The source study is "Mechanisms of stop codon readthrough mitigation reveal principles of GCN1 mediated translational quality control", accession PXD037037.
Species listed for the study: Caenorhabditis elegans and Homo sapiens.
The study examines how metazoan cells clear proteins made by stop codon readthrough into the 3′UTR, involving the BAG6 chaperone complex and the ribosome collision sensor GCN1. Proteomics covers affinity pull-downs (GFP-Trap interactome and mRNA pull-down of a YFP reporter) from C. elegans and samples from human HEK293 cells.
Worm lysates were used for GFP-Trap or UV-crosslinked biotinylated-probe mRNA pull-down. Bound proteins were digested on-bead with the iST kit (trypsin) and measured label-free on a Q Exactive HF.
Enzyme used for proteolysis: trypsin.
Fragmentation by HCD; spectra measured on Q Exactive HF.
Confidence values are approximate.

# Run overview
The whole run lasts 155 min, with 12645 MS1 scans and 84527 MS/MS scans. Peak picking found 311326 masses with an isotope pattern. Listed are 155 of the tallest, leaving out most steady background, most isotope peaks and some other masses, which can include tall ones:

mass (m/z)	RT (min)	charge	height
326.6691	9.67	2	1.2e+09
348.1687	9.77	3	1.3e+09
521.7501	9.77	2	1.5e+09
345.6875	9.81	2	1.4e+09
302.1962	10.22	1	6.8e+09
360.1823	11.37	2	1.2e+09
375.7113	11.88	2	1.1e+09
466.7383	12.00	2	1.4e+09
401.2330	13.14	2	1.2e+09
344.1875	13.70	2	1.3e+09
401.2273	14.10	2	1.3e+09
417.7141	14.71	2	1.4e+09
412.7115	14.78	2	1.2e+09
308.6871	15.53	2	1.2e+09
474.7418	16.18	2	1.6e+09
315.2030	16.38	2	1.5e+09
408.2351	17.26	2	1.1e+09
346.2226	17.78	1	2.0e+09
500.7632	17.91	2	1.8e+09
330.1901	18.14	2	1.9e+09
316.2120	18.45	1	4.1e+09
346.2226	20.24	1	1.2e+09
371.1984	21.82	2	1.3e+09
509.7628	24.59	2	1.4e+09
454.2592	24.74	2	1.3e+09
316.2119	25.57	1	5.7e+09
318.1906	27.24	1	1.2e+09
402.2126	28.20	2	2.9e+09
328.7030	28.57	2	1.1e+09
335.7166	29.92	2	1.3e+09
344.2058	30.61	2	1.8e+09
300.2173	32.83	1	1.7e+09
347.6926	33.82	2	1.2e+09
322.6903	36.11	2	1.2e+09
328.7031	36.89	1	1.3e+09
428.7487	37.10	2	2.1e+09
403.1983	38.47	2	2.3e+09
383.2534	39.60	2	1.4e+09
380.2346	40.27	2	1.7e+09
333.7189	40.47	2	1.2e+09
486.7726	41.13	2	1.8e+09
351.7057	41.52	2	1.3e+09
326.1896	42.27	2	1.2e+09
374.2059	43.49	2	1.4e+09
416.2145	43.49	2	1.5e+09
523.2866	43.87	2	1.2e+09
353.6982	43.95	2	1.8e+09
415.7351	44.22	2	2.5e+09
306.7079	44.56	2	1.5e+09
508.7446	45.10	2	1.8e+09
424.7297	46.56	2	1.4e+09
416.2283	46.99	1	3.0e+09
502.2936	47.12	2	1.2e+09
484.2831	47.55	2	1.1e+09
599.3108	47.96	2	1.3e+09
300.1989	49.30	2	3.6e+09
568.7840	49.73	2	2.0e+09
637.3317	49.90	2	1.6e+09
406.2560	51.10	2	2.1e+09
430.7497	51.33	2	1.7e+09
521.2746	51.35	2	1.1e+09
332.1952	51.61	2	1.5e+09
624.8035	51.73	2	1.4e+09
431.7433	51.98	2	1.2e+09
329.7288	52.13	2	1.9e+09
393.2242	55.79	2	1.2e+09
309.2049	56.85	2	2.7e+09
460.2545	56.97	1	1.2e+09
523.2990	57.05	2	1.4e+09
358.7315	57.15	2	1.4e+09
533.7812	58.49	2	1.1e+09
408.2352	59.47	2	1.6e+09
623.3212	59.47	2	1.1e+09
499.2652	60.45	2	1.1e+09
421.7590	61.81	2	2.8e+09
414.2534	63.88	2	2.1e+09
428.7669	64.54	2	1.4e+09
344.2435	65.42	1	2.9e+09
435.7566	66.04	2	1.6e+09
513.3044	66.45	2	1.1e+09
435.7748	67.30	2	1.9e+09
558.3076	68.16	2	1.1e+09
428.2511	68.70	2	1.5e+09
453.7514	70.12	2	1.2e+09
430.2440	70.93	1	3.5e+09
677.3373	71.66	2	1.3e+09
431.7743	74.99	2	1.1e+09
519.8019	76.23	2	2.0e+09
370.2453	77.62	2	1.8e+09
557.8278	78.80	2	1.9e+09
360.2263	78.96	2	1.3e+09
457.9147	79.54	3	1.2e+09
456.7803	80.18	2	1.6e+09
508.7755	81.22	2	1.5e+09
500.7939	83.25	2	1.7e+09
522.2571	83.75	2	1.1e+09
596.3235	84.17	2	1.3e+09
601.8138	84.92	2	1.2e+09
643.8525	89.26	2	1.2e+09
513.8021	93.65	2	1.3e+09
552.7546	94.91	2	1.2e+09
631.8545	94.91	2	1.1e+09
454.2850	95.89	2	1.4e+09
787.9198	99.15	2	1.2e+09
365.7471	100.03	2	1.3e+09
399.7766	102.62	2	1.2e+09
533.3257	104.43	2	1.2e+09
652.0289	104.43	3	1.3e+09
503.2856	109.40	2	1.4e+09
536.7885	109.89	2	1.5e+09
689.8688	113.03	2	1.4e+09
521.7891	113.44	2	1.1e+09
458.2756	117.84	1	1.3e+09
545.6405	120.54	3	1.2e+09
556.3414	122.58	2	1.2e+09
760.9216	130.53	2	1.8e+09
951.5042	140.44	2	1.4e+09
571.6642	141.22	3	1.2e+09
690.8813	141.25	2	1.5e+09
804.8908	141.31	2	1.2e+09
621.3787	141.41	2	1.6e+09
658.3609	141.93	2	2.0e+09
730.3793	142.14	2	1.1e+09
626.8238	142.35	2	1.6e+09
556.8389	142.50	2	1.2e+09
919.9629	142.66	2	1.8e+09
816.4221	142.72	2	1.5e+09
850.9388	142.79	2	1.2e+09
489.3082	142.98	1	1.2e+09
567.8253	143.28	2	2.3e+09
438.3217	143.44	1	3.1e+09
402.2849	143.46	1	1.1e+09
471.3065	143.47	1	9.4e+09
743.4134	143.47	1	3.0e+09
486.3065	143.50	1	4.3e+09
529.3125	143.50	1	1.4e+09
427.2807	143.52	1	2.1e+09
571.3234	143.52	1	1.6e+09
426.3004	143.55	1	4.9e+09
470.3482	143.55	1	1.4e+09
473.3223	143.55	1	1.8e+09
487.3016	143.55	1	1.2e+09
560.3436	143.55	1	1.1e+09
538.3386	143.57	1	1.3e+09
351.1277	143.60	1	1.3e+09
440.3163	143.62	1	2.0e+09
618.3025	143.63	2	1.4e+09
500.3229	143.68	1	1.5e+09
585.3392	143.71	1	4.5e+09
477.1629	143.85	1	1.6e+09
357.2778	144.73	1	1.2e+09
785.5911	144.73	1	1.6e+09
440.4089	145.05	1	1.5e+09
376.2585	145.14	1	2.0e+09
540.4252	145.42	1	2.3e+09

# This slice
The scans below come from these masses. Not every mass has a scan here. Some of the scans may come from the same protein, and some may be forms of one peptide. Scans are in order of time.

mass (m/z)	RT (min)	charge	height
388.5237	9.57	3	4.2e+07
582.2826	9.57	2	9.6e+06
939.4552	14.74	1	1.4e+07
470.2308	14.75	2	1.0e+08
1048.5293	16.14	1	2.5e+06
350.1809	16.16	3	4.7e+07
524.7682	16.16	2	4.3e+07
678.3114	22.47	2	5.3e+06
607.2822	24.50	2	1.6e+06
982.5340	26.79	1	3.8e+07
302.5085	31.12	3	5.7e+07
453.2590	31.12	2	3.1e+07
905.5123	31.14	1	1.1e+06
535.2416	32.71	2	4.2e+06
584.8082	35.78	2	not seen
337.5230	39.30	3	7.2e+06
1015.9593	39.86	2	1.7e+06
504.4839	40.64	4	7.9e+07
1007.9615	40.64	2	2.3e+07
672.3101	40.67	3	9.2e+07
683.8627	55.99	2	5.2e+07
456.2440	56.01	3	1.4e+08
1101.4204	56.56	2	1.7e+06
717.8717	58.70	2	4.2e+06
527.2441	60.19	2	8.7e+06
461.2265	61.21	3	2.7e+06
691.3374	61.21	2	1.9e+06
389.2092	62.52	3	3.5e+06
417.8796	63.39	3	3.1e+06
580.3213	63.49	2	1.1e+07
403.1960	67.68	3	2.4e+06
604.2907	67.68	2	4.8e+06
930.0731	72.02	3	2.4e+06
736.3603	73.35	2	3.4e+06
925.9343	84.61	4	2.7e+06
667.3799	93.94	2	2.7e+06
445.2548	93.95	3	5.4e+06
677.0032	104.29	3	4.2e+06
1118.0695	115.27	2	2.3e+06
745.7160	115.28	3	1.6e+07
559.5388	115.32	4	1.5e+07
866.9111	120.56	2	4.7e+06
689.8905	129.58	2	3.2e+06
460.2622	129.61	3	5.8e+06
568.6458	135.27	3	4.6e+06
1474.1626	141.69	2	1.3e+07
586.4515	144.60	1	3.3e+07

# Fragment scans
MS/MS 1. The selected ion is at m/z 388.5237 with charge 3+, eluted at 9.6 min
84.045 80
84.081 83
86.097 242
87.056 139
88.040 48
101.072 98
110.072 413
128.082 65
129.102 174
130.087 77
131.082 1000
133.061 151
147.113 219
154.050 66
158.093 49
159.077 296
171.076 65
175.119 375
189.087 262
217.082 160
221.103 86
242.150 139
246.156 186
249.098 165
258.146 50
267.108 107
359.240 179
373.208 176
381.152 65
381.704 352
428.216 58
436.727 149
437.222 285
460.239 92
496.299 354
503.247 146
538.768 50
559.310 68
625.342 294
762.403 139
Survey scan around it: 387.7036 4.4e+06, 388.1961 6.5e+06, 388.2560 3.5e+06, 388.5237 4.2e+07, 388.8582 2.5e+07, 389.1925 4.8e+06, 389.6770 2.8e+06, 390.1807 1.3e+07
Hits:
* SADQHEHLAR | 0.99
Source protein: ER membrane protein complex subunit 4 (perm-3, Q9N4N3)
Labelled peaks: 84.045 is immonium E-H2O, 86.097 is immonium L/I, 88.040 is immonium D, 101.072 is immonium Q, 110.072 is immonium H, 131.082 is a2, 158.093 is y1-NH3, 159.077 is b2, 175.119 is y1, 246.156 is y2, 249.098 is int. HE-H2O, 267.108 is int. HE, 359.240 is y3, 381.152 is int. DQH, 381.704 is y6²⁺, 436.727 is y7-H2O²⁺, 437.222 is y7-NH3²⁺, 496.299 is y4, 503.247 is y8²⁺, 538.768 is y9²⁺, 625.342 is y5, 762.403 is y6

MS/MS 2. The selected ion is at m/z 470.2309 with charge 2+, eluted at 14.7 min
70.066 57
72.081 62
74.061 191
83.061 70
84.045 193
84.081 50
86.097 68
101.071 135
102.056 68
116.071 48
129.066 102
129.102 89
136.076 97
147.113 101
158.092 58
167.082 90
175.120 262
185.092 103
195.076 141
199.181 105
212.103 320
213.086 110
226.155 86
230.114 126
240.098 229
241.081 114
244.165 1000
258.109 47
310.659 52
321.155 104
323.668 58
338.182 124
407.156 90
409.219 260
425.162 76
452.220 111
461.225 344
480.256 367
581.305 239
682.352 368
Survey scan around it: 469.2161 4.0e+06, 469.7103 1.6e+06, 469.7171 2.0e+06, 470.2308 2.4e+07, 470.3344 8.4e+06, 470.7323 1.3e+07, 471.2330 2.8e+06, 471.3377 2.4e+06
Hits:
* QETTAAYR | 0.99
Source protein: LiPid Depleted (lpd-9, Q22641)
Labelled peaks: 74.061 is immonium T, 84.045 is immonium E-H2O, 101.071 is a1, 102.056 is immonium E, 136.076 is immonium Y, 158.092 is y1-NH3, 175.120 is y1, 230.114 is a2, 240.098 is b2-H2O, 241.081 is b2-NH3, 258.109 is b2, 321.155 is y2-NH3, 338.182 is y2, 409.219 is y3, 461.225 is precursor-H2O²⁺, 480.256 is y4, 581.305 is y5, 682.352 is y6

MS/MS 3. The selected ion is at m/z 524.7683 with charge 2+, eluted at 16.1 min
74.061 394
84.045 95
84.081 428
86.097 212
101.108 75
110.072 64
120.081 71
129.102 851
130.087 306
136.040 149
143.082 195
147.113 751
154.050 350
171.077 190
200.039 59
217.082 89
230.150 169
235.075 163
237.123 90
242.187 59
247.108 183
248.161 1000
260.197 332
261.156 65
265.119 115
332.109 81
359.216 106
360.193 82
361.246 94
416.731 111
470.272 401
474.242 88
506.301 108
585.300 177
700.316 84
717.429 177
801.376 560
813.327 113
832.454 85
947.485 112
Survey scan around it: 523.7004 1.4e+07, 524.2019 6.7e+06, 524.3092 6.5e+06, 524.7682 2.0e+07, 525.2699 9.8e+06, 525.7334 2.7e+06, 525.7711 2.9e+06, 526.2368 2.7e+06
Hits:
* TN[+0.9840]DVRVDTK | 0.99
Source protein: Large ribosomal subunit protein eL31 (rpl-31, Q9U332)
Labelled peaks: 74.061 is a1, 84.081 is immonium K-NH3, 101.108 is immonium K, 129.102 is y1-H2O, 130.087 is y1-NH3, 147.113 is y1, 217.082 is b2, 230.150 is y2-H2O, 248.161 is y2, 332.109 is b3, 359.216 is y6²⁺, 416.731 is y7²⁺, 470.272 is int. DVRV, 474.242 is y8²⁺, 717.429 is y6, 801.376 is b7, 832.454 is y7, 947.485 is y8

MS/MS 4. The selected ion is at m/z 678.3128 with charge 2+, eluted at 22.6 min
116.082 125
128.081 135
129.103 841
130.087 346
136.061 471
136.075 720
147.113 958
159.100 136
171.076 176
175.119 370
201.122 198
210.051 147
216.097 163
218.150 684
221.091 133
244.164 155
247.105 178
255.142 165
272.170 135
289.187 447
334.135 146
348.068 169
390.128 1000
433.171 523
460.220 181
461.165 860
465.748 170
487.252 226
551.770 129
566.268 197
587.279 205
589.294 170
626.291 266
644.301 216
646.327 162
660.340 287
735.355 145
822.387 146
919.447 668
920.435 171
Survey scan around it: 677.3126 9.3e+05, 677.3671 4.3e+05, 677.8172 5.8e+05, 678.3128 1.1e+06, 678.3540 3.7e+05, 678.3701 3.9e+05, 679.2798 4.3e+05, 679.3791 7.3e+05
Hits:
* SGYGAPSSAGSSQAK selected as M+1 | 0.65
Source protein: Ankyrin repeat and KH domain-containing protein mask-1 (mask-1, Q21920), if the peptide is right
Labelled peaks: 129.103 is y1-H2O, 130.087 is y1-NH3, 136.075 is immonium Y, 147.113 is y1, 201.122 is y2-NH3, 216.097 is int. SAG, 218.150 is y2, 460.220 is y10²⁺, 735.355 is y8, 822.387 is y9, 919.447 is y10

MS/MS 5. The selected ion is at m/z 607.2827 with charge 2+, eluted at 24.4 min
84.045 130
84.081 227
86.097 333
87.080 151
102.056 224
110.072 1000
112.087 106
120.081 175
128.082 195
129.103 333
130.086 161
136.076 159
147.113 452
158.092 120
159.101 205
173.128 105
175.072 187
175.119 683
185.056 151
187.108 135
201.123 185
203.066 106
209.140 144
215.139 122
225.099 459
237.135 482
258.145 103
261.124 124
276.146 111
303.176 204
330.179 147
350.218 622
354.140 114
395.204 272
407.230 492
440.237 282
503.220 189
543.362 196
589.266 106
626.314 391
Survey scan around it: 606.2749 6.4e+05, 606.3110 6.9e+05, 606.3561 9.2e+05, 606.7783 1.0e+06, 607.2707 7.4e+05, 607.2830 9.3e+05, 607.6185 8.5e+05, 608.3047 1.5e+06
Hits:
* DSGGGNVWHQR selected as M+1 | 0.99
Source protein: Ankyrin repeat and KH domain-containing protein mask-1 (mask-1, Q21920)
Labelled peaks: 84.045 is immonium Q-NH3, 110.072 is immonium H, 112.087 is immonium R-NH3, 158.092 is y1-NH3, 175.072 is a2, 175.119 is y1, 185.056 is b2-H2O, 203.066 is b2, 303.176 is y2, 440.237 is y3, 626.314 is y4

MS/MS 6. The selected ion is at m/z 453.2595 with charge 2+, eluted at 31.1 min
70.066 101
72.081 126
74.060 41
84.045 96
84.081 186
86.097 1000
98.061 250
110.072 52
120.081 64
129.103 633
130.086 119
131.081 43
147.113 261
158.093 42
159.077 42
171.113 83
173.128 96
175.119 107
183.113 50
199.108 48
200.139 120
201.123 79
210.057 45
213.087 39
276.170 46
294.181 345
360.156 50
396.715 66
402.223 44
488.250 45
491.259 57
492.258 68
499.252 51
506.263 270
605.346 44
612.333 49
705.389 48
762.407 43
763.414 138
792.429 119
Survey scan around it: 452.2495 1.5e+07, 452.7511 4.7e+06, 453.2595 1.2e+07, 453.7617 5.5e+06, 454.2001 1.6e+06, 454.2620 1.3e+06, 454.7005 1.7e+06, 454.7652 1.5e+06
Hits:
* ISAKPDFK | 0.99
Source protein: Probable arginine kinase F46H5.3 (F46H5.3, Q10454)
Labelled peaks: 70.066 is immonium P, 84.081 is immonium K-NH3, 86.097 is immonium L/I, 120.081 is immonium F, 129.103 is y1-H2O, 130.086 is y1-NH3, 131.081 is int. SA-CO, 147.113 is y1, 159.077 is int. SA, 173.128 is a2, 183.113 is b2-H2O, 200.139 is int. AK, 201.123 is b2, 213.087 is int. PD, 276.170 is y2-H2O, 294.181 is y2, 360.156 is int. PDF, 396.715 is y7²⁺, 488.250 is y4-H2O, 506.263 is y4, 612.333 is b6, 705.389 is y6, 792.429 is y7

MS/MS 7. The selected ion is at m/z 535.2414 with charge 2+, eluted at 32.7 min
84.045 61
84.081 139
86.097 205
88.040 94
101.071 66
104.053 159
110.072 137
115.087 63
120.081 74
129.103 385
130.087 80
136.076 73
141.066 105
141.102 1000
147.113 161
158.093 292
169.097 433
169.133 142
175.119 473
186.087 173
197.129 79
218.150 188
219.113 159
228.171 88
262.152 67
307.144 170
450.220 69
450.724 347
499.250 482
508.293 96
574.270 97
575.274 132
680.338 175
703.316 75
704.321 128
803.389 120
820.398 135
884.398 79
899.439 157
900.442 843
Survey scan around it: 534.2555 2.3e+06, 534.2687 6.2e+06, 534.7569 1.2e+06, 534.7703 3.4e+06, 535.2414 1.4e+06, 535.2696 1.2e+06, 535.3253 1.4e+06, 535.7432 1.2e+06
Hits:
* NAGM[+15.9949]GDFVSR | 0.99
Source protein: Putative polypeptide N-acetylgalactosaminyltransferase 10 (gly-10, O45947)
Labelled peaks: 88.040 is immonium D, 104.053 is immonium M, 120.081 is immonium F, 158.093 is a2, 175.119 is y1, 186.087 is b2, 262.152 is y2, 508.293 is y4, 680.338 is y6, 820.398 is y8-CH4SO, 884.398 is y8

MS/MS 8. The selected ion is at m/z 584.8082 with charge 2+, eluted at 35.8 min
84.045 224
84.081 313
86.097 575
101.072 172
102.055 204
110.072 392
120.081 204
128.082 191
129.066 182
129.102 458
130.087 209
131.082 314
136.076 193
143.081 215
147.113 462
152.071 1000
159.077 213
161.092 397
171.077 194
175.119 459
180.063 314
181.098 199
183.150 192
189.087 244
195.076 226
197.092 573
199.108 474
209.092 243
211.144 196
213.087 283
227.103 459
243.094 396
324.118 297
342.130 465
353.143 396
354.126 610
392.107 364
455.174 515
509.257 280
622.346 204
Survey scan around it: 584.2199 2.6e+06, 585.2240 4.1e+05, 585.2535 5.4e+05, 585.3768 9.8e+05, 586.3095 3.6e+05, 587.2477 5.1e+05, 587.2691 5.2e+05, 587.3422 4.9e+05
Hits:
* TSSGTLISTSSK | 0.90
Source protein: Ankyrin repeat and KH domain-containing protein mask-1 (mask-1, Q21920)
Labelled peaks: 84.081 is immonium K-NH3, 86.097 is immonium L/I, 129.102 is y1-H2O, 130.087 is y1-NH3, 147.113 is y1, 161.092 is a2, 171.077 is b2-H2O, 189.087 is b2, 509.257 is y5, 622.346 is y6

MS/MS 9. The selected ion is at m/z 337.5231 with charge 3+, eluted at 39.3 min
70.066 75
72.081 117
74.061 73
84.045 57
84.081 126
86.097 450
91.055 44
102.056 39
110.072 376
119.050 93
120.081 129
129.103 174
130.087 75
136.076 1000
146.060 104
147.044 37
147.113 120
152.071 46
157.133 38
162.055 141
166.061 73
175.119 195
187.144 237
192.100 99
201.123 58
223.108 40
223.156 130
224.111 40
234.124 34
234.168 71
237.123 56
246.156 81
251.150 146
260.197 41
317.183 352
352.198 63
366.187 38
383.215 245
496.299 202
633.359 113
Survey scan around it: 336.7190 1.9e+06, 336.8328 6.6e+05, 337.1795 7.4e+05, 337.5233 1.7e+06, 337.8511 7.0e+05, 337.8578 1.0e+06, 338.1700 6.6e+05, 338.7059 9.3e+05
Hits:
* YTIHIHAR | 0.99
Source protein: Large ribosomal subunit protein eL31 (rpl-31, Q9U332)
Labelled peaks: 74.061 is immonium T, 86.097 is immonium L/I, 110.072 is immonium H, 136.076 is immonium Y, 175.119 is y1, 223.156 is int. IH-CO, 237.123 is a2, 246.156 is y2, 251.150 is int. IH, 317.183 is y5²⁺, 352.198 is int. TIH, 366.187 is y3-NH3, 383.215 is y3, 496.299 is y4, 633.359 is y5

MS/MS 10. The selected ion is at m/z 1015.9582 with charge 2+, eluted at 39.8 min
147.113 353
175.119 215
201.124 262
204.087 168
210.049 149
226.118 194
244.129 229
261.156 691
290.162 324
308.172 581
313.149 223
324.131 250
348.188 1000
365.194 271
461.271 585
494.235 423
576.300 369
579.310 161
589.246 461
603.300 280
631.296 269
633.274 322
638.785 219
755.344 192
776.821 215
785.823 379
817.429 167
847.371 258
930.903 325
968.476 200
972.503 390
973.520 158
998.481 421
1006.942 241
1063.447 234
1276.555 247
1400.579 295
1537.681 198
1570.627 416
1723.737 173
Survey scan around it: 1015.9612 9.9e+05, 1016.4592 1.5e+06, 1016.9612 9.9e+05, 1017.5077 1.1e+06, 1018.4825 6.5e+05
Hits: no reliable match

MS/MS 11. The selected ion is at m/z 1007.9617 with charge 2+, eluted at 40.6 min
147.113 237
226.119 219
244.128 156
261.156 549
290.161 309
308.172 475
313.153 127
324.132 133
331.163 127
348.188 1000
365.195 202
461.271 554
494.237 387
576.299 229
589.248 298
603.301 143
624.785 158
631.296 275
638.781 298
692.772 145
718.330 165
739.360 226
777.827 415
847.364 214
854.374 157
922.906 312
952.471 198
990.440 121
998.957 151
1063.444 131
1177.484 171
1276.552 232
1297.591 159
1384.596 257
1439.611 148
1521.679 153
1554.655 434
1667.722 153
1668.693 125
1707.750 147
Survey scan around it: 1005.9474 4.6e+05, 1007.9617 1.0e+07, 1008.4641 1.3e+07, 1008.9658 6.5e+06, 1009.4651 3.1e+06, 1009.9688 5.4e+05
Hits:
* GIHGEHSESEGGVYDISNK | 0.99
Source protein: Probable arginine kinase F46H5.3 (F46H5.3, Q10454)
Labelled peaks: 147.113 is y1, 244.128 is y2-NH3, 261.156 is y2, 290.161 is b3-H2O, 308.172 is b3, 324.132 is int. HGE, 331.163 is y3-NH3, 348.188 is y3, 365.195 is b4, 461.271 is y4, 494.237 is b5, 576.299 is y5, 589.248 is b12²⁺, 603.301 is a6, 631.296 is b6, 638.781 is b13²⁺, 718.330 is b7, 739.360 is y6, 777.827 is b15²⁺, 847.364 is b8, 854.374 is y16²⁺, 922.906 is y17²⁺, 952.471 is y9, 998.957 is precursor-H2O²⁺, 1063.444 is b10, 1177.484 is b12, 1276.552 is b13, 1297.591 is y12, 1439.611 is b14, 1521.679 is y14, 1554.655 is b15, 1667.722 is b16, 1707.750 is y16

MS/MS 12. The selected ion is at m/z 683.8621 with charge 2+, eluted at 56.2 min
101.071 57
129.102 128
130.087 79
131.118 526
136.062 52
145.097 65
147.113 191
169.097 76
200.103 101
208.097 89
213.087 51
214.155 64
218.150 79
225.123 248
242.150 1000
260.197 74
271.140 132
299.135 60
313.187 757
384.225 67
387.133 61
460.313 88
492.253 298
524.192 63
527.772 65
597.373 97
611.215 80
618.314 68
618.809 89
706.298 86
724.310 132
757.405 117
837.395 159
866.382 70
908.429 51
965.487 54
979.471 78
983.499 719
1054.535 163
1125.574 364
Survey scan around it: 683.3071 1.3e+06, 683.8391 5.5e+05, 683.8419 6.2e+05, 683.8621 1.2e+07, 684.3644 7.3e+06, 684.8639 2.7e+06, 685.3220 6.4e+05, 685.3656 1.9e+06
Hits:
* LQAAPEC[+57.0215]HSLLK | 0.99
Source protein: Probable arginine kinase F46H5.3 (F46H5.3, Q10454)
Labelled peaks: 101.071 is immonium Q, 129.102 is y1-H2O, 130.087 is y1-NH3, 147.113 is y1, 169.097 is int. AP, 200.103 is int. QA, 214.155 is a2, 225.123 is b2-NH3, 242.150 is b2, 260.197 is y2, 271.140 is int. QAA, 313.187 is b3, 384.225 is b4, 387.133 is int. PEC[+57.0215], 460.313 is y4, 492.253 is y8²⁺, 524.192 is int. PEC[+57.0215]H, 527.772 is y9²⁺, 597.373 is y5, 618.314 is y11-H2O²⁺, 618.809 is y11-NH3²⁺, 724.310 is int. PEC[+57.0215]HSL, 757.405 is y6, 965.487 is y8-H2O, 983.499 is y8, 1054.535 is y9, 1125.574 is y10

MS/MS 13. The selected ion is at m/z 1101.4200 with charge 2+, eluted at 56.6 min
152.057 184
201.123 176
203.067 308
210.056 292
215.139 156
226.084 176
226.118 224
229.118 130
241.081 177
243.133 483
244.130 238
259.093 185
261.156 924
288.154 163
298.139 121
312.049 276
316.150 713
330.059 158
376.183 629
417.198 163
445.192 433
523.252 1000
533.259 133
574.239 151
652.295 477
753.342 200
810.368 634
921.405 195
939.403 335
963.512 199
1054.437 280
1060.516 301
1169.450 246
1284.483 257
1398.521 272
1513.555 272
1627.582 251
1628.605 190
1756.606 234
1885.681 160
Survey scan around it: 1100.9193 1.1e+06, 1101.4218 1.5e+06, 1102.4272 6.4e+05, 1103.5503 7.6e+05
Hits:
* SDLEENDNDDDEGTEFDNK selected as M+1 | 0.99
Source protein: Protein PFC0760c-like (CELE_T12D8.9, G5EFT0)
Labelled peaks: 201.123 is int. DL-CO, 203.067 is b2, 215.139 is int. LE-CO, 229.118 is int. DL, 241.081 is int. EE-H2O, 243.133 is int. LE, 244.130 is y2-NH3, 259.093 is int. EE, 261.156 is y2, 288.154 is a3, 298.139 is b3-H2O, 316.150 is b3, 376.183 is y3, 417.198 is a4, 445.192 is b4, 523.252 is y4, 574.239 is b5, 652.295 is y5, 753.342 is y6, 810.368 is y7, 921.405 is y8-H2O, 939.403 is y8, 1054.437 is y9, 1169.450 is y10, 1284.483 is y11, 1398.521 is y12, 1513.555 is y13, 1627.582 is y14, 1885.681 is y16

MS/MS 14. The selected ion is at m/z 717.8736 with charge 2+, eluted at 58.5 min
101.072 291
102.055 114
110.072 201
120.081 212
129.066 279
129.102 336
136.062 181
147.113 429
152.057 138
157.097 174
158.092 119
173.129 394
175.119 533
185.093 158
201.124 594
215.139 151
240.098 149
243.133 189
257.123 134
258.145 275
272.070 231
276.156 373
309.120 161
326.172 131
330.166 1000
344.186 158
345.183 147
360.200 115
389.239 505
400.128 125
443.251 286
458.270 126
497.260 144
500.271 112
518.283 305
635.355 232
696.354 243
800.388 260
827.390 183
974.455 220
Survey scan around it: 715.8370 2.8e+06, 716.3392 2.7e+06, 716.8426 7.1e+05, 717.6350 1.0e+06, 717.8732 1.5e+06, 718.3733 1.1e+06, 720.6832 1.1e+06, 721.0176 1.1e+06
Hits:
* VTRQEADEFALR | 0.90
Source protein: 3-ketoacyl-CoA thiolase, mitochondrial (acaa-2, O45552)
Labelled peaks: 101.072 is immonium Q, 102.055 is immonium E, 120.081 is immonium F, 158.092 is y1-NH3, 173.129 is a2, 175.119 is y1, 201.124 is b2, 635.355 is y5, 800.388 is b7

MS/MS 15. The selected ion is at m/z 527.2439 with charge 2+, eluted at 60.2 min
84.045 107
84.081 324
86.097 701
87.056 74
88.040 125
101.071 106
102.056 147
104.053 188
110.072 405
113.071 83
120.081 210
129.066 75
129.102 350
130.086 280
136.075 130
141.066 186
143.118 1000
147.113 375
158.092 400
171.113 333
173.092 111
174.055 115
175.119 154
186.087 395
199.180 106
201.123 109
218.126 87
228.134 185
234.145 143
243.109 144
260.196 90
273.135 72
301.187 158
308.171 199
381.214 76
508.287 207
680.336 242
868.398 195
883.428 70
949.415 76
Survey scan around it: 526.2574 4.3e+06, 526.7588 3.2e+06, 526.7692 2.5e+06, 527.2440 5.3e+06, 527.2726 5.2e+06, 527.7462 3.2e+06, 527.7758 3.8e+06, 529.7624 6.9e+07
Compared with scan 7, the neutral mass is about 15.99 Da lighter. The peaks in common include that scan's b2, y1, y4 and y6. Shifted by that mass: that scan's y8 to 868.398.
Hits:
* NAGMGDFVSR | 0.99
Source protein: Putative polypeptide N-acetylgalactosaminyltransferase 10 (gly-10, O45947)
Labelled peaks: 87.056 is a1, 88.040 is immonium D, 104.053 is immonium M, 120.081 is immonium F, 158.092 is a2, 175.119 is y1, 186.087 is b2, 243.109 is b3, 508.287 is y4, 680.336 is y6, 868.398 is y8

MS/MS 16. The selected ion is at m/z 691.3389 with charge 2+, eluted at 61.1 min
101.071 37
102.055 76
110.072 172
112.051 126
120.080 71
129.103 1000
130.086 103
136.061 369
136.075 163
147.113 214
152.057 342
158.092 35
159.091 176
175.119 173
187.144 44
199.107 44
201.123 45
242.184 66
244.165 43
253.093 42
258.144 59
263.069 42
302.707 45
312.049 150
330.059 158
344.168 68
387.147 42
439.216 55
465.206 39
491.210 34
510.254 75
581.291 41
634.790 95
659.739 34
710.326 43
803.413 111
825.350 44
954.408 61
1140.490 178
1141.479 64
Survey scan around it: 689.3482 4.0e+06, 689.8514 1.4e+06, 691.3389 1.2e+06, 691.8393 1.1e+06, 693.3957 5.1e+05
Hits:
* IKWEDEAAYEK | 0.99
Source protein: Putative polypeptide N-acetylgalactosaminyltransferase 10 (gly-10, O45947)
Labelled peaks: 102.055 is immonium E, 129.103 is y1-H2O, 130.086 is y1-NH3, 136.075 is immonium Y, 147.113 is y1, 159.091 is immonium W, 242.184 is b2, 258.144 is y2-H2O, 387.147 is int. DEAA, 439.216 is y3, 510.254 is y4, 581.291 is y5, 634.790 is y10²⁺, 710.326 is y6, 825.350 is y7, 954.408 is y8, 1140.490 is y9

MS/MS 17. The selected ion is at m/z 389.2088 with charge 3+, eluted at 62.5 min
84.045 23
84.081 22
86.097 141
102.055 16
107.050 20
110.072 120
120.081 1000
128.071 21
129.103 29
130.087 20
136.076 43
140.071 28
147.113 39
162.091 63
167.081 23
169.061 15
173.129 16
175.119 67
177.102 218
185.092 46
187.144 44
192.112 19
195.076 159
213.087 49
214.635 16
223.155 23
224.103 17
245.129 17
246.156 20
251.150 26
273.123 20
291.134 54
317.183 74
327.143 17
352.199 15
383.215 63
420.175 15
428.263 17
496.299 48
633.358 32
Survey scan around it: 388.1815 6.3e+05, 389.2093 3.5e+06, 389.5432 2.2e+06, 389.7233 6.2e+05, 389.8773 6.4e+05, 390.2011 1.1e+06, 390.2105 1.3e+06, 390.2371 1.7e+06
Against scan 9, the neutral mass is about 155.06 Da heavier. Recurring here: scan 9's y1, y2, y3, y4, y5 and y5²⁺.
Hits:
* [+26.0157]-EYTIHIHAR | 0.80
Source protein: Large ribosomal subunit protein eL31 (rpl-31, Q9U332), if the peptide is right
Labelled peaks: 84.045 is immonium E-H2O, 86.097 is immonium L/I, 102.055 is immonium E, 110.072 is immonium H, 128.071 is a1, 136.076 is immonium Y, 175.119 is y1, 192.112 is y3²⁺, 246.156 is y2, 291.134 is a2, 317.183 is y5²⁺, 352.199 is int. TIH, 383.215 is y3, 420.175 is b3, 496.299 is y4, 633.358 is y5

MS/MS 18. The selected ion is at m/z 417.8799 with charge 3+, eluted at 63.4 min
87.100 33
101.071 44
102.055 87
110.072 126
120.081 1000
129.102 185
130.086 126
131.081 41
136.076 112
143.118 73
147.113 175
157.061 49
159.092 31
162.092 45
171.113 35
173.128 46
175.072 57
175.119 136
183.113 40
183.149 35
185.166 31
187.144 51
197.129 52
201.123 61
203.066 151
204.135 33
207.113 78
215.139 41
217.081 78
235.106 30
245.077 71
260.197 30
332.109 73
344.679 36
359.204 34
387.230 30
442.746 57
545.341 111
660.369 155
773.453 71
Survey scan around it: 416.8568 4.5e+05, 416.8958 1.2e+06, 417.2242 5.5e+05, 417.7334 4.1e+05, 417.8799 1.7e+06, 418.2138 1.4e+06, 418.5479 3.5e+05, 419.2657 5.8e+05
Hits:
* FSDEIDERLK | 0.99
Source protein: Peptidyl-prolyl cis-trans isomerase (cyn-12, Q18445)
Labelled peaks: 102.055 is immonium E, 120.081 is immonium F, 129.102 is y1-H2O, 130.086 is y1-NH3, 147.113 is y1, 175.072 is int. SD-CO, 203.066 is int. SD, 207.113 is a2, 217.081 is int. DE-CO, 235.106 is b2, 245.077 is int. DE, 260.197 is y2, 332.109 is int. SDE, 387.230 is y6²⁺, 442.746 is y7-H2O²⁺, 545.341 is y4, 660.369 is y5, 773.453 is y6

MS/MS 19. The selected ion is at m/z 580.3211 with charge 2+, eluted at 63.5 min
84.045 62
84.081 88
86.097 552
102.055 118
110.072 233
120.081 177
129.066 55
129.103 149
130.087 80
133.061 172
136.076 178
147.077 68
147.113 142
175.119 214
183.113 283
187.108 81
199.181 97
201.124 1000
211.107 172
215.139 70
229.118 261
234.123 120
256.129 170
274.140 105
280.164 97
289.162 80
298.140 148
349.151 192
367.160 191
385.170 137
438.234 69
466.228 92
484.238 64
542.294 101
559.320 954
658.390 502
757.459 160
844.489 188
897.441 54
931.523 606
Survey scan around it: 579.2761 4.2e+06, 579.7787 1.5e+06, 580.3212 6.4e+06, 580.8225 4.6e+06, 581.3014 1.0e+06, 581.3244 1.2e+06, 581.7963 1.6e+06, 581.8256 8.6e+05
Hits:
* EVSSVVPSTVR | 0.99
Source protein: Protein PFC0760c-like (CELE_T12D8.9, G5EFT0)
Labelled peaks: 84.045 is immonium E-H2O, 102.055 is a1, 175.119 is y1, 187.108 is int. VS, 201.124 is a2, 211.107 is b2-H2O, 229.118 is b2, 256.129 is int. VSS-H2O, 274.140 is int. VSS, 280.164 is y5²⁺, 298.140 is b3-H2O, 385.170 is b4-H2O, 484.238 is b5-H2O, 542.294 is y5-NH3, 559.320 is y5, 658.390 is y6, 757.459 is y7, 844.489 is y8, 931.523 is y9

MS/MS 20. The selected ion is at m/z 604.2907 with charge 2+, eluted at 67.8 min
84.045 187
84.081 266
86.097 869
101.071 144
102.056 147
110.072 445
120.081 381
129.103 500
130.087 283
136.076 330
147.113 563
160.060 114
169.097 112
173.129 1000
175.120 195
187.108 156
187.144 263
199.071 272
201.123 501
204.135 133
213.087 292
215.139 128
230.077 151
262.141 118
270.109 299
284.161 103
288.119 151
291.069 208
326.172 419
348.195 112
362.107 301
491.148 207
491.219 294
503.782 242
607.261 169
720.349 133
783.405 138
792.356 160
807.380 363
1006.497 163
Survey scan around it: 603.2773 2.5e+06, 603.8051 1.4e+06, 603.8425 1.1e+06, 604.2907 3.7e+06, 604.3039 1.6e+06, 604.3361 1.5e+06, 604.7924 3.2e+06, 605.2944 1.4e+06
Hits:
* DTALSLAC[+57.0215]SGGR | 0.90
Source protein: Ankyrin repeat and KH domain-containing protein mask-1 (mask-1, Q21920)
Labelled peaks: 86.097 is immonium L/I, 175.120 is y1, 199.071 is b2-H2O, 270.109 is b3-H2O, 288.119 is b3, 607.261 is y6, 720.349 is y7, 807.380 is y8

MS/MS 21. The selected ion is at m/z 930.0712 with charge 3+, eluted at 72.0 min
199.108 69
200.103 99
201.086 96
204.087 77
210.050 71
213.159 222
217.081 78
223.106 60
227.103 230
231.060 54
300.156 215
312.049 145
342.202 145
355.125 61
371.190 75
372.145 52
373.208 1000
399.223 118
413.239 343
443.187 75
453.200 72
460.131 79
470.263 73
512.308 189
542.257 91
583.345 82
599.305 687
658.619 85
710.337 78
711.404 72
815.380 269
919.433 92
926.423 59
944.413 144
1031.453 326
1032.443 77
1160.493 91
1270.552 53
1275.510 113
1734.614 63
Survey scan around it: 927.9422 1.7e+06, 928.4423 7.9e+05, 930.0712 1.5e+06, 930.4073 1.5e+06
Hits:
* IVEAVAQQDVDDNDDESESEPEPEK selected as M+1 | 0.90
* IVEAVAQQDVDDN[+0.9840]DDESESEPEPEK | 0.05
Deamidation and a 13C precursor both add about 1 Da.
Source protein: Protein PFC0760c-like (CELE_T12D8.9, G5EFT0)
Labelled peaks under the best match: 199.108 is int. EP-CO, 200.103 is int. AQ, 201.086 is int. EA, 213.159 is b2, 217.081 is int. ES, 227.103 is int. EP, 231.060 is int. DD, 300.156 is y5²⁺, 342.202 is b3, 371.190 is int. EAVA, 373.208 is y3, 399.223 is int. VEAV, 413.239 is b4, 443.187 is int. AQQD, 453.200 is int. EPEP, 460.131 is int. DDND, 512.308 is b5, 583.345 is b6, 599.305 is y5, 710.337 is y6-H2O, 711.404 is b7, 815.380 is y7, 944.413 is y8, 1031.453 is y9, 1160.493 is y10, 1275.510 is y11

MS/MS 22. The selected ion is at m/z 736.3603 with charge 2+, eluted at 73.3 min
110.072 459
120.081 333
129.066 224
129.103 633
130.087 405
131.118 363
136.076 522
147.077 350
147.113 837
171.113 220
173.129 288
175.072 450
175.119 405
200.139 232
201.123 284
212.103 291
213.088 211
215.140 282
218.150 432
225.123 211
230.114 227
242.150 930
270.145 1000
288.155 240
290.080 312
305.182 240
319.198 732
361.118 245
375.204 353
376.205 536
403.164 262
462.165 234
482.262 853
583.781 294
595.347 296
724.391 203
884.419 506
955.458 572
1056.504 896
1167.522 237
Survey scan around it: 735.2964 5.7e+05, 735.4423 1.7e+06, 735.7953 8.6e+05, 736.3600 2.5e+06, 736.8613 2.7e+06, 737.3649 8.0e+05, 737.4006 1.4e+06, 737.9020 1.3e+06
Hits:
* SSLQTAC[+57.0215]EIYTAK | 0.99
Source protein: Tumor susceptibility gene 101 protein (tsg-101, O76258)
Labelled peaks: 129.103 is y1-H2O, 130.087 is y1-NH3, 136.076 is immonium Y, 147.077 is a2, 147.113 is y1, 175.072 is b2, 200.139 is y2-H2O, 201.123 is y2-NH3, 212.103 is int. QT-H2O, 218.150 is y2, 230.114 is int. QT, 242.150 is int. LQ, 270.145 is b3-H2O, 288.155 is b3, 290.080 is int. C[+57.0215]E, 319.198 is y3, 361.118 is int. AC[+57.0215]E, 403.164 is int. C[+57.0215]EI, 462.165 is int. TAC[+57.0215]E, 482.262 is y4, 583.781 is y10-H2O²⁺, 595.347 is y5, 724.391 is y6, 884.419 is y7, 955.458 is y8, 1056.504 is y9

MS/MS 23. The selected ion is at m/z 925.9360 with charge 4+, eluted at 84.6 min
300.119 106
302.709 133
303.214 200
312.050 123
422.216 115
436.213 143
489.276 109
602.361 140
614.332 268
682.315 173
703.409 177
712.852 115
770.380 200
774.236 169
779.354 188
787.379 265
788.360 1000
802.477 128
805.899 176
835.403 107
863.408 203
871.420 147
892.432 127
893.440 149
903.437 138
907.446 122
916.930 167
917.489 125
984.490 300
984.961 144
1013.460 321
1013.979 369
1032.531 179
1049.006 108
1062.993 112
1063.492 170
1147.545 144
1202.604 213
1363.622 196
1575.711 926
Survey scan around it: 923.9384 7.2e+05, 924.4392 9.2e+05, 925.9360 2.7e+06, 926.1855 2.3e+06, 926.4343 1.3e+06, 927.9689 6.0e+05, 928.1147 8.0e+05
Hits:
* APATQQHHLPITEDADQDGVPDSEDDDVTLADRK selected as M+1 | 0.99
Source protein: Protein PFC0760c-like (CELE_T12D8.9, G5EFT0)
Labelled peaks: 300.119 is int. PDS, 303.214 is y2, 436.213 is b8²⁺, 489.276 is y4, 602.361 is y5, 682.315 is y12²⁺, 703.409 is y6, 770.380 is b14²⁺, 779.354 is y14-H2O²⁺, 788.360 is y14²⁺, 802.477 is y7, 805.899 is b15²⁺, 863.408 is b16²⁺, 871.420 is b8, 917.489 is y8, 984.490 is b9, 984.961 is b18²⁺, 1013.460 is b19²⁺, 1032.531 is y9, 1062.993 is b20²⁺, 1063.492 is b20²⁺ 13C, 1147.545 is y10, 1363.622 is y12, 1575.711 is y14

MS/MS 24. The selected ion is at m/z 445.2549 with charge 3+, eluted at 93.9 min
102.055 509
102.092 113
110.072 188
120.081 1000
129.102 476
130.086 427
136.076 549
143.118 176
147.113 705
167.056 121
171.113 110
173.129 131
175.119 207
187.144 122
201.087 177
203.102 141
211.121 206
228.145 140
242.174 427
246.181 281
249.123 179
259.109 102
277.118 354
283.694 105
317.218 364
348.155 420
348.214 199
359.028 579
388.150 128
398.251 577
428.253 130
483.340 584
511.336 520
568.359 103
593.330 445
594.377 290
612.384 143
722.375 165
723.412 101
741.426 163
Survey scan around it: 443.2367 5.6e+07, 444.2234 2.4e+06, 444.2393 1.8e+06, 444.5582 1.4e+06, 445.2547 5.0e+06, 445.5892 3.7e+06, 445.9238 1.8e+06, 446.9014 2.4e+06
Hits:
* ARLGLTEFEAVK | 0.99
Source protein: Probable arginine kinase F46H5.3 (F46H5.3, Q10454)
Labelled peaks: 102.055 is immonium E, 120.081 is immonium F, 129.102 is y1-H2O, 130.086 is y1-NH3, 143.118 is int. LG-CO, 147.113 is y1, 171.113 is int. LG, 201.087 is int. EA, 211.121 is b2-NH3, 228.145 is b2, 246.181 is y2, 249.123 is int. EF-CO, 259.109 is int. EF-H2O, 277.118 is int. EF, 317.218 is y3, 348.155 is int. FEA, 398.251 is b4, 428.253 is y4-H2O, 483.340 is a5, 511.336 is b5, 593.330 is y5, 594.377 is b6-H2O, 612.384 is b6, 722.375 is y6, 723.412 is b7-H2O, 741.426 is b7

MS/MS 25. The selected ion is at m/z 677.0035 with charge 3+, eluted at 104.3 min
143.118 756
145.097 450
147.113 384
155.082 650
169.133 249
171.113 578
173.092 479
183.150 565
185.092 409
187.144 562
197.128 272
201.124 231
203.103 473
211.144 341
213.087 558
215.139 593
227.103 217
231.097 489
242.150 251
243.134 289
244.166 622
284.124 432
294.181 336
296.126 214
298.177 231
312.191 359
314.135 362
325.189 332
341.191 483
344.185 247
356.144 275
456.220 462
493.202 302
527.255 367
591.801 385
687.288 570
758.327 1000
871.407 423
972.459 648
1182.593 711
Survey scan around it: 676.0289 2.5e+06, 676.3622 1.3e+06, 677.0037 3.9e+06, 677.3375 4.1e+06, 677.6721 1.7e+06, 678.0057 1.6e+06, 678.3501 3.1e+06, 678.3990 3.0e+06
Hits:
* ATETTLETPLTIAC[+57.0215]AN[+0.9840]GHK | 0.98
Source protein: Ankyrin repeat and KH domain-containing protein mask-1 (mask-1, Q21920)
Labelled peaks: 145.097 is a2, 147.113 is y1, 155.082 is b2-H2O, 173.092 is b2, 183.150 is int. PL-CO, 185.092 is int. TT-H2O, 187.144 is int. TL-CO, 197.128 is int. TL-H2O, 203.103 is int. TT, 211.144 is int. PL, 213.087 is int. TE-H2O, 215.139 is int. TL, 231.097 is int. TE, 243.134 is int. LE, 284.124 is b3-H2O, 294.181 is int. TPL-H2O, 312.191 is int. TPL, 341.191 is y3, 344.185 is int. TLE, 456.220 is y4, 527.255 is y5, 591.801 is y11²⁺, 687.288 is y6, 758.327 is y7, 871.407 is y8, 972.459 is y9, 1182.593 is y11

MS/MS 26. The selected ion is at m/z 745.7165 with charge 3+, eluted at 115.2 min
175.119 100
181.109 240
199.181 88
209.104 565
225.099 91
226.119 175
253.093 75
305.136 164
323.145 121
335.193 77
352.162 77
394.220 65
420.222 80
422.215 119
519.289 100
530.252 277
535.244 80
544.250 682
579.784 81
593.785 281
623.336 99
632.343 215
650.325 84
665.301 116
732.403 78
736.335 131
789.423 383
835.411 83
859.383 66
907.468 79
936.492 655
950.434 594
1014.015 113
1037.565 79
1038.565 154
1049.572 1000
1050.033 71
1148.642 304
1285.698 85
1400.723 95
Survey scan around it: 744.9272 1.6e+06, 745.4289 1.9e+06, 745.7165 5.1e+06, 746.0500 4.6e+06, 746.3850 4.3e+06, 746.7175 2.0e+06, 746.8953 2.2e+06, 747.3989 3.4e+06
Hits:
* HANVGADAVDHVIFGNVVASSR | 0.99
Source protein: 3-ketoacyl-CoA thiolase, mitochondrial (acaa-2, O45552)
Labelled peaks: 175.119 is y1, 181.109 is a2, 209.104 is b2, 225.099 is int. DH-CO, 253.093 is int. DH, 305.136 is b3-H2O, 323.145 is b3, 352.162 is int. VDH, 394.220 is a4, 420.222 is y4, 422.215 is b4, 519.289 is y5, 535.244 is b11-H2O²⁺, 544.250 is b11²⁺, 593.785 is b12²⁺, 650.325 is b13²⁺, 665.301 is b7, 732.403 is y7, 736.335 is b8, 789.423 is y8, 835.411 is b9, 907.468 is y18²⁺, 936.492 is y9, 950.434 is b10, 1014.015 is y20²⁺, 1049.572 is y10, 1148.642 is y11, 1285.698 is y12, 1400.723 is y13

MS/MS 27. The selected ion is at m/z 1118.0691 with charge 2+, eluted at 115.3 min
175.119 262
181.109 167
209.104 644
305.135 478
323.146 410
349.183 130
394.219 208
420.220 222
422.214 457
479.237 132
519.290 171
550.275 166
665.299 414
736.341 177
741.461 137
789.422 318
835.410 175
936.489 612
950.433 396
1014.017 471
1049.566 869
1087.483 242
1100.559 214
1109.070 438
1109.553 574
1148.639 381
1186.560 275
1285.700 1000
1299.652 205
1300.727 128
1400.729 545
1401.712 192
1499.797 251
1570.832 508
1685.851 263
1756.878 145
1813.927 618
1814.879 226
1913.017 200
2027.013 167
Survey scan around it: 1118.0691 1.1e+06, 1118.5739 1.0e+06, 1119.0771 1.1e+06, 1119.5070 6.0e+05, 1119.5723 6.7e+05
Same neutral mass as scan 26, in a different charge state and at about the same time. Recurring here: scan 26's y5, y8, y9, y10, y11, y12, y13 and y20²⁺.
Hits:
* HANVGADAVDHVIFGNVVASSR | 0.99
Source protein: 3-ketoacyl-CoA thiolase, mitochondrial (acaa-2, O45552)
Labelled peaks: 175.119 is y1, 181.109 is a2, 209.104 is b2, 305.135 is b3-H2O, 323.146 is b3, 349.183 is y3, 394.219 is a4, 420.220 is y4, 422.214 is b4, 479.237 is b5, 519.290 is y5, 550.275 is b6, 665.299 is b7, 736.341 is b8, 789.422 is y8, 835.410 is b9, 936.489 is y9, 950.433 is b10, 1014.017 is y20²⁺, 1049.566 is y10, 1087.483 is b11, 1109.070 is precursor-H2O²⁺, 1109.553 is precursor-NH3²⁺, 1148.639 is y11, 1186.560 is b12, 1285.700 is y12, 1299.652 is b13, 1400.729 is y13, 1499.797 is y14, 1570.832 is y15, 1685.851 is y16, 1756.878 is y17, 1813.927 is y18, 2027.013 is y20

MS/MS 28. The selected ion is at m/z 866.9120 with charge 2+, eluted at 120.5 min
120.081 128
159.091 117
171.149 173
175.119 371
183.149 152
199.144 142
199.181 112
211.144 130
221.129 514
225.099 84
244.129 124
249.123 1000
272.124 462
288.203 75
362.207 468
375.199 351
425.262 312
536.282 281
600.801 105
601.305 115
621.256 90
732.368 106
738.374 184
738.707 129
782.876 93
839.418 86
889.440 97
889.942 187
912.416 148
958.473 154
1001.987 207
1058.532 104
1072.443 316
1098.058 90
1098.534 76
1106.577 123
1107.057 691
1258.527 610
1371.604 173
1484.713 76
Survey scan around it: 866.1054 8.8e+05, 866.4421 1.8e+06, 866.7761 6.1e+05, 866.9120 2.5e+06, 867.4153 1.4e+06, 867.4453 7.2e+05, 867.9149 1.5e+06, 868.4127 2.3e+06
Hits:
* TFLIWC[+57.0215]NEEDHLR | 0.99
Source protein: Probable arginine kinase F46H5.3 (F46H5.3, Q10454)
Labelled peaks: 120.081 is immonium F, 159.091 is immonium W, 175.119 is y1, 221.129 is a2, 249.123 is b2, 288.203 is y2, 362.207 is b3, 425.262 is y3, 621.256 is y9-NH3²⁺, 912.416 is y7, 1072.443 is y8, 1258.527 is y9, 1371.604 is y10

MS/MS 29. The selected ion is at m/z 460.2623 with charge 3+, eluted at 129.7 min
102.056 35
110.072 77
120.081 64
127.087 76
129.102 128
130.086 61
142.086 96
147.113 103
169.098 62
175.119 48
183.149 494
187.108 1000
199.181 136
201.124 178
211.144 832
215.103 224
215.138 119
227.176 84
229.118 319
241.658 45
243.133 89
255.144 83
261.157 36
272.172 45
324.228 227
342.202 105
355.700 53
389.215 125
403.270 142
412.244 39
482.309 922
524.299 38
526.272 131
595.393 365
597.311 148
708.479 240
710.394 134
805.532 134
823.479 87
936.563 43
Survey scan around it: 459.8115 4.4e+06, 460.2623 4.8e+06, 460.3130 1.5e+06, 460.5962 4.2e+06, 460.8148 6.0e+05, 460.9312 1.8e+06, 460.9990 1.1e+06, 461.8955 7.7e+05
Hits:
* DVVELLLAHGANK | 0.99
Source protein: Ankyrin repeat and KH domain-containing protein mask-1 (mask-1, Q21920)
Labelled peaks: 102.056 is immonium E, 110.072 is immonium H, 129.102 is y1-H2O, 130.086 is y1-NH3, 147.113 is y1, 187.108 is a2, 215.103 is b2, 261.157 is y2, 342.202 is int. VEL, 355.700 is y7²⁺, 389.215 is y4, 412.244 is y8²⁺, 524.299 is b10²⁺, 526.272 is y5, 597.311 is y6, 710.394 is y7, 823.479 is y8, 936.563 is y9

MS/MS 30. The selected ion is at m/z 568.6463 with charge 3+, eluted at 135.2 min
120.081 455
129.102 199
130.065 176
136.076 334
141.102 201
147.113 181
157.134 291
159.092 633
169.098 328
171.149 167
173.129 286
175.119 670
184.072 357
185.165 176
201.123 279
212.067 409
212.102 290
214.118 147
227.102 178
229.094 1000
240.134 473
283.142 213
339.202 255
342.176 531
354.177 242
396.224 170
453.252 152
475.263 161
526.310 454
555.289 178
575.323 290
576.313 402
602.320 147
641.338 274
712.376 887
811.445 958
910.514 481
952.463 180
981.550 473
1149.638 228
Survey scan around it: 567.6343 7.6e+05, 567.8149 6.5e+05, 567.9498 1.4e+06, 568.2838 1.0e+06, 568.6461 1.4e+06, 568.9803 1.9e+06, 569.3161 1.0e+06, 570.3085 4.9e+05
Hits:
* NNLVNPAAVVADTLHR | 0.99
Source protein: Phosphoglycolate phosphatase (pgph-3, O44538)
Labelled peaks: 141.102 is int. PA-CO, 169.098 is int. PA, 175.119 is y1, 212.067 is b2-NH3, 212.102 is int. NP, 214.118 is int. VN, 229.094 is b2, 240.134 is int. PAA, 283.142 is int. NPA, 339.202 is int. PAAV, 342.176 is b3, 354.177 is int. NPAA, 526.310 is y4, 555.289 is b5, 575.323 is y11²⁺, 641.338 is y5, 712.376 is y6, 811.445 is y7, 910.514 is y8, 981.550 is y9, 1149.638 is y11

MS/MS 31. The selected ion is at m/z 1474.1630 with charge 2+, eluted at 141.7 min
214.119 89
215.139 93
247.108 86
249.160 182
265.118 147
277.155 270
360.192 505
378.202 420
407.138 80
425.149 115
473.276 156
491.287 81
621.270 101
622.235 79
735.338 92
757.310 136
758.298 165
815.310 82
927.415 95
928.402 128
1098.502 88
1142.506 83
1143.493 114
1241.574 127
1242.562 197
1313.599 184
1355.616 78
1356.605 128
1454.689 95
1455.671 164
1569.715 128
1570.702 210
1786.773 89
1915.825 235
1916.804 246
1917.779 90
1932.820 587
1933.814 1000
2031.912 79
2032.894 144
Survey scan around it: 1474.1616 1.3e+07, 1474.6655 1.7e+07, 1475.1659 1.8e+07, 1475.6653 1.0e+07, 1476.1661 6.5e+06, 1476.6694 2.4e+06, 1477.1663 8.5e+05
Hits:
* LYTLC[+57.0215]TYVPC[+57.0215]TN[+0.9840]FHGLTNVNVDSEE | 0.80
Source protein: Large ribosomal subunit protein eL31 (rpl-31, Q9U332), if the peptide is right
Labelled peaks: 214.119 is int. NV, 215.139 is int. TL, 247.108 is int. YT-H2O, 249.160 is a2, 265.118 is int. YT, 277.155 is b2, 360.192 is b3-H2O, 378.202 is b3, 407.138 is int. C[+57.0215]TY-H2O, 425.149 is int. C[+57.0215]TY, 473.276 is b4-H2O, 491.287 is b4, 758.298 is int. PC[+57.0215]TN[+0.9840]FH, 1313.599 is y12, 1915.825 is y17-H2O, 1916.804 is y17-NH3, 1933.814 is y17, 2032.894 is y18

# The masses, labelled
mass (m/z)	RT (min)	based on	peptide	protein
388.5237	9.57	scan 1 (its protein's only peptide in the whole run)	SADQHEHLAR	perm-3 (rests on one peptide)
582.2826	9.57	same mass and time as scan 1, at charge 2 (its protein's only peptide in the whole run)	SADQHEHLAR	perm-3 (rests on one peptide)
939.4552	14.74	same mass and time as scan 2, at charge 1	QETTAAYR	lpd-9
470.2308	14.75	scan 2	QETTAAYR	lpd-9
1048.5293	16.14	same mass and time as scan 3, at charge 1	TN[+0.9840]DVRVDTK	rpl-31
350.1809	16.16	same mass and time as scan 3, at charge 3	TN[+0.9840]DVRVDTK	rpl-31
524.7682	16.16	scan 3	TN[+0.9840]DVRVDTK	rpl-31
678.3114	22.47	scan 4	SGYGAPSSAGSSQAK selected as M+1 (uncertain)	mask-1, if the peptide is right
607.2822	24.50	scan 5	DSGGGNVWHQR selected as M+1	mask-1
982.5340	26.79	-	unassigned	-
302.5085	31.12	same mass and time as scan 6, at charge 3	ISAKPDFK	F46H5.3
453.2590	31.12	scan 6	ISAKPDFK	F46H5.3
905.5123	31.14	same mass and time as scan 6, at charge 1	ISAKPDFK	F46H5.3
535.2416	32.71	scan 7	NAGM[+15.9949]GDFVSR	gly-10
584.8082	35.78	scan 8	TSSGTLISTSSK	mask-1
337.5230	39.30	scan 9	YTIHIHAR	rpl-31
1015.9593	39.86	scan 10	unassigned	-
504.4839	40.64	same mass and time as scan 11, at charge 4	GIHGEHSESEGGVYDISNK	F46H5.3
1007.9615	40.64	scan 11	GIHGEHSESEGGVYDISNK	F46H5.3
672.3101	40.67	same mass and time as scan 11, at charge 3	GIHGEHSESEGGVYDISNK	F46H5.3
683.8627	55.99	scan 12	LQAAPEC[+57.0215]HSLLK	F46H5.3
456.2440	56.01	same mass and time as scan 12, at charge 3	LQAAPEC[+57.0215]HSLLK	F46H5.3
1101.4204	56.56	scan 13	SDLEENDNDDDEGTEFDNK selected as M+1	Protein PFC0760c-like (G5EFT0)
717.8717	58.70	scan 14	VTRQEADEFALR	acaa-2
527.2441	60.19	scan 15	NAGMGDFVSR	gly-10
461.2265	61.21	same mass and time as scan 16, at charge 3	IKWEDEAAYEK	gly-10
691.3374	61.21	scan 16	IKWEDEAAYEK	gly-10
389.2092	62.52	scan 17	[+26.0157]-EYTIHIHAR (uncertain)	rpl-31, if the peptide is right
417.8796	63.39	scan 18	FSDEIDERLK	cyn-12
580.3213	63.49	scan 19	EVSSVVPSTVR	Protein PFC0760c-like (G5EFT0)
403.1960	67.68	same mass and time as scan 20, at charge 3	DTALSLAC[+57.0215]SGGR	mask-1
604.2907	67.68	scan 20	DTALSLAC[+57.0215]SGGR	mask-1
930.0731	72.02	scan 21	IVEAVAQQDVDDNDDESESEPEPEK selected as M+1	Protein PFC0760c-like (G5EFT0)
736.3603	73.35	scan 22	SSLQTAC[+57.0215]EIYTAK	tsg-101
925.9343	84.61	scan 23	APATQQHHLPITEDADQDGVPDSEDDDVTLADRK selected as M+1	Protein PFC0760c-like (G5EFT0)
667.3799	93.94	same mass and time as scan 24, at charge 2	ARLGLTEFEAVK	F46H5.3
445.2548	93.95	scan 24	ARLGLTEFEAVK	F46H5.3
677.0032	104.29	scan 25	ATETTLETPLTIAC[+57.0215]AN[+0.9840]GHK	mask-1
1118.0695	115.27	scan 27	HANVGADAVDHVIFGNVVASSR	acaa-2
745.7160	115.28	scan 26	HANVGADAVDHVIFGNVVASSR	acaa-2
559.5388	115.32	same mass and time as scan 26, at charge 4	HANVGADAVDHVIFGNVVASSR	acaa-2
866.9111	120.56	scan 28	TFLIWC[+57.0215]NEEDHLR	F46H5.3
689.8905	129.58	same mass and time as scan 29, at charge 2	DVVELLLAHGANK	mask-1
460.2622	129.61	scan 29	DVVELLLAHGANK	mask-1
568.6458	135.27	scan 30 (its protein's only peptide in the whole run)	NNLVNPAAVVADTLHR	pgph-3 (rests on one peptide)
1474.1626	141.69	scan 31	LYTLC[+57.0215]TYVPC[+57.0215]TN[+0.9840]FHGLTNVNVDSEE (uncertain)	rpl-31, if the peptide is right
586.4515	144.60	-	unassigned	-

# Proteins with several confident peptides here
- Scans 3 and 9: 2 peptides of Large ribosomal subunit protein eL31 (rpl-31, Q9U332). These scans cover residues 21-28 and 55-63 of its 122 residues. Scans 17 and 31 may belong here too.
- Scans 5, 8, 20, 25 and 29: 5 peptides of Ankyrin repeat and KH domain-containing protein mask-1 (mask-1, Q21920). These scans cover residues 1180-1191, 1230-1248, 1303-1314, 1316-1328 and 1955-1965 of its 2620 residues. Scan 4 may belong here too.
- Scans 6, 11, 12, 24 and 28: 5 peptides of Probable arginine kinase F46H5.3 (F46H5.3, Q10454). These scans cover residues 55-66, 258-270, 331-338 and 350-380 of its 396 residues.
- Scans 7, 15 and 16: 2 peptides of Putative polypeptide N-acetylgalactosaminyltransferase 10 (gly-10, O45947). These scans cover residues 142-152 and 456-465 of its 684 residues.
- Scans 13, 19, 21 and 23: 4 peptides of Protein PFC0760c-like (CELE_T12D8.9, G5EFT0). These scans cover residues 281-314, 540-550, 669-693 and 807-825 of its 1183 residues.
- Scans 14, 26 and 27: 2 peptides of 3-ketoacyl-CoA thiolase, mitochondrial (acaa-2, O45552). These scans cover residues 42-63 and 173-184 of its 394 residues.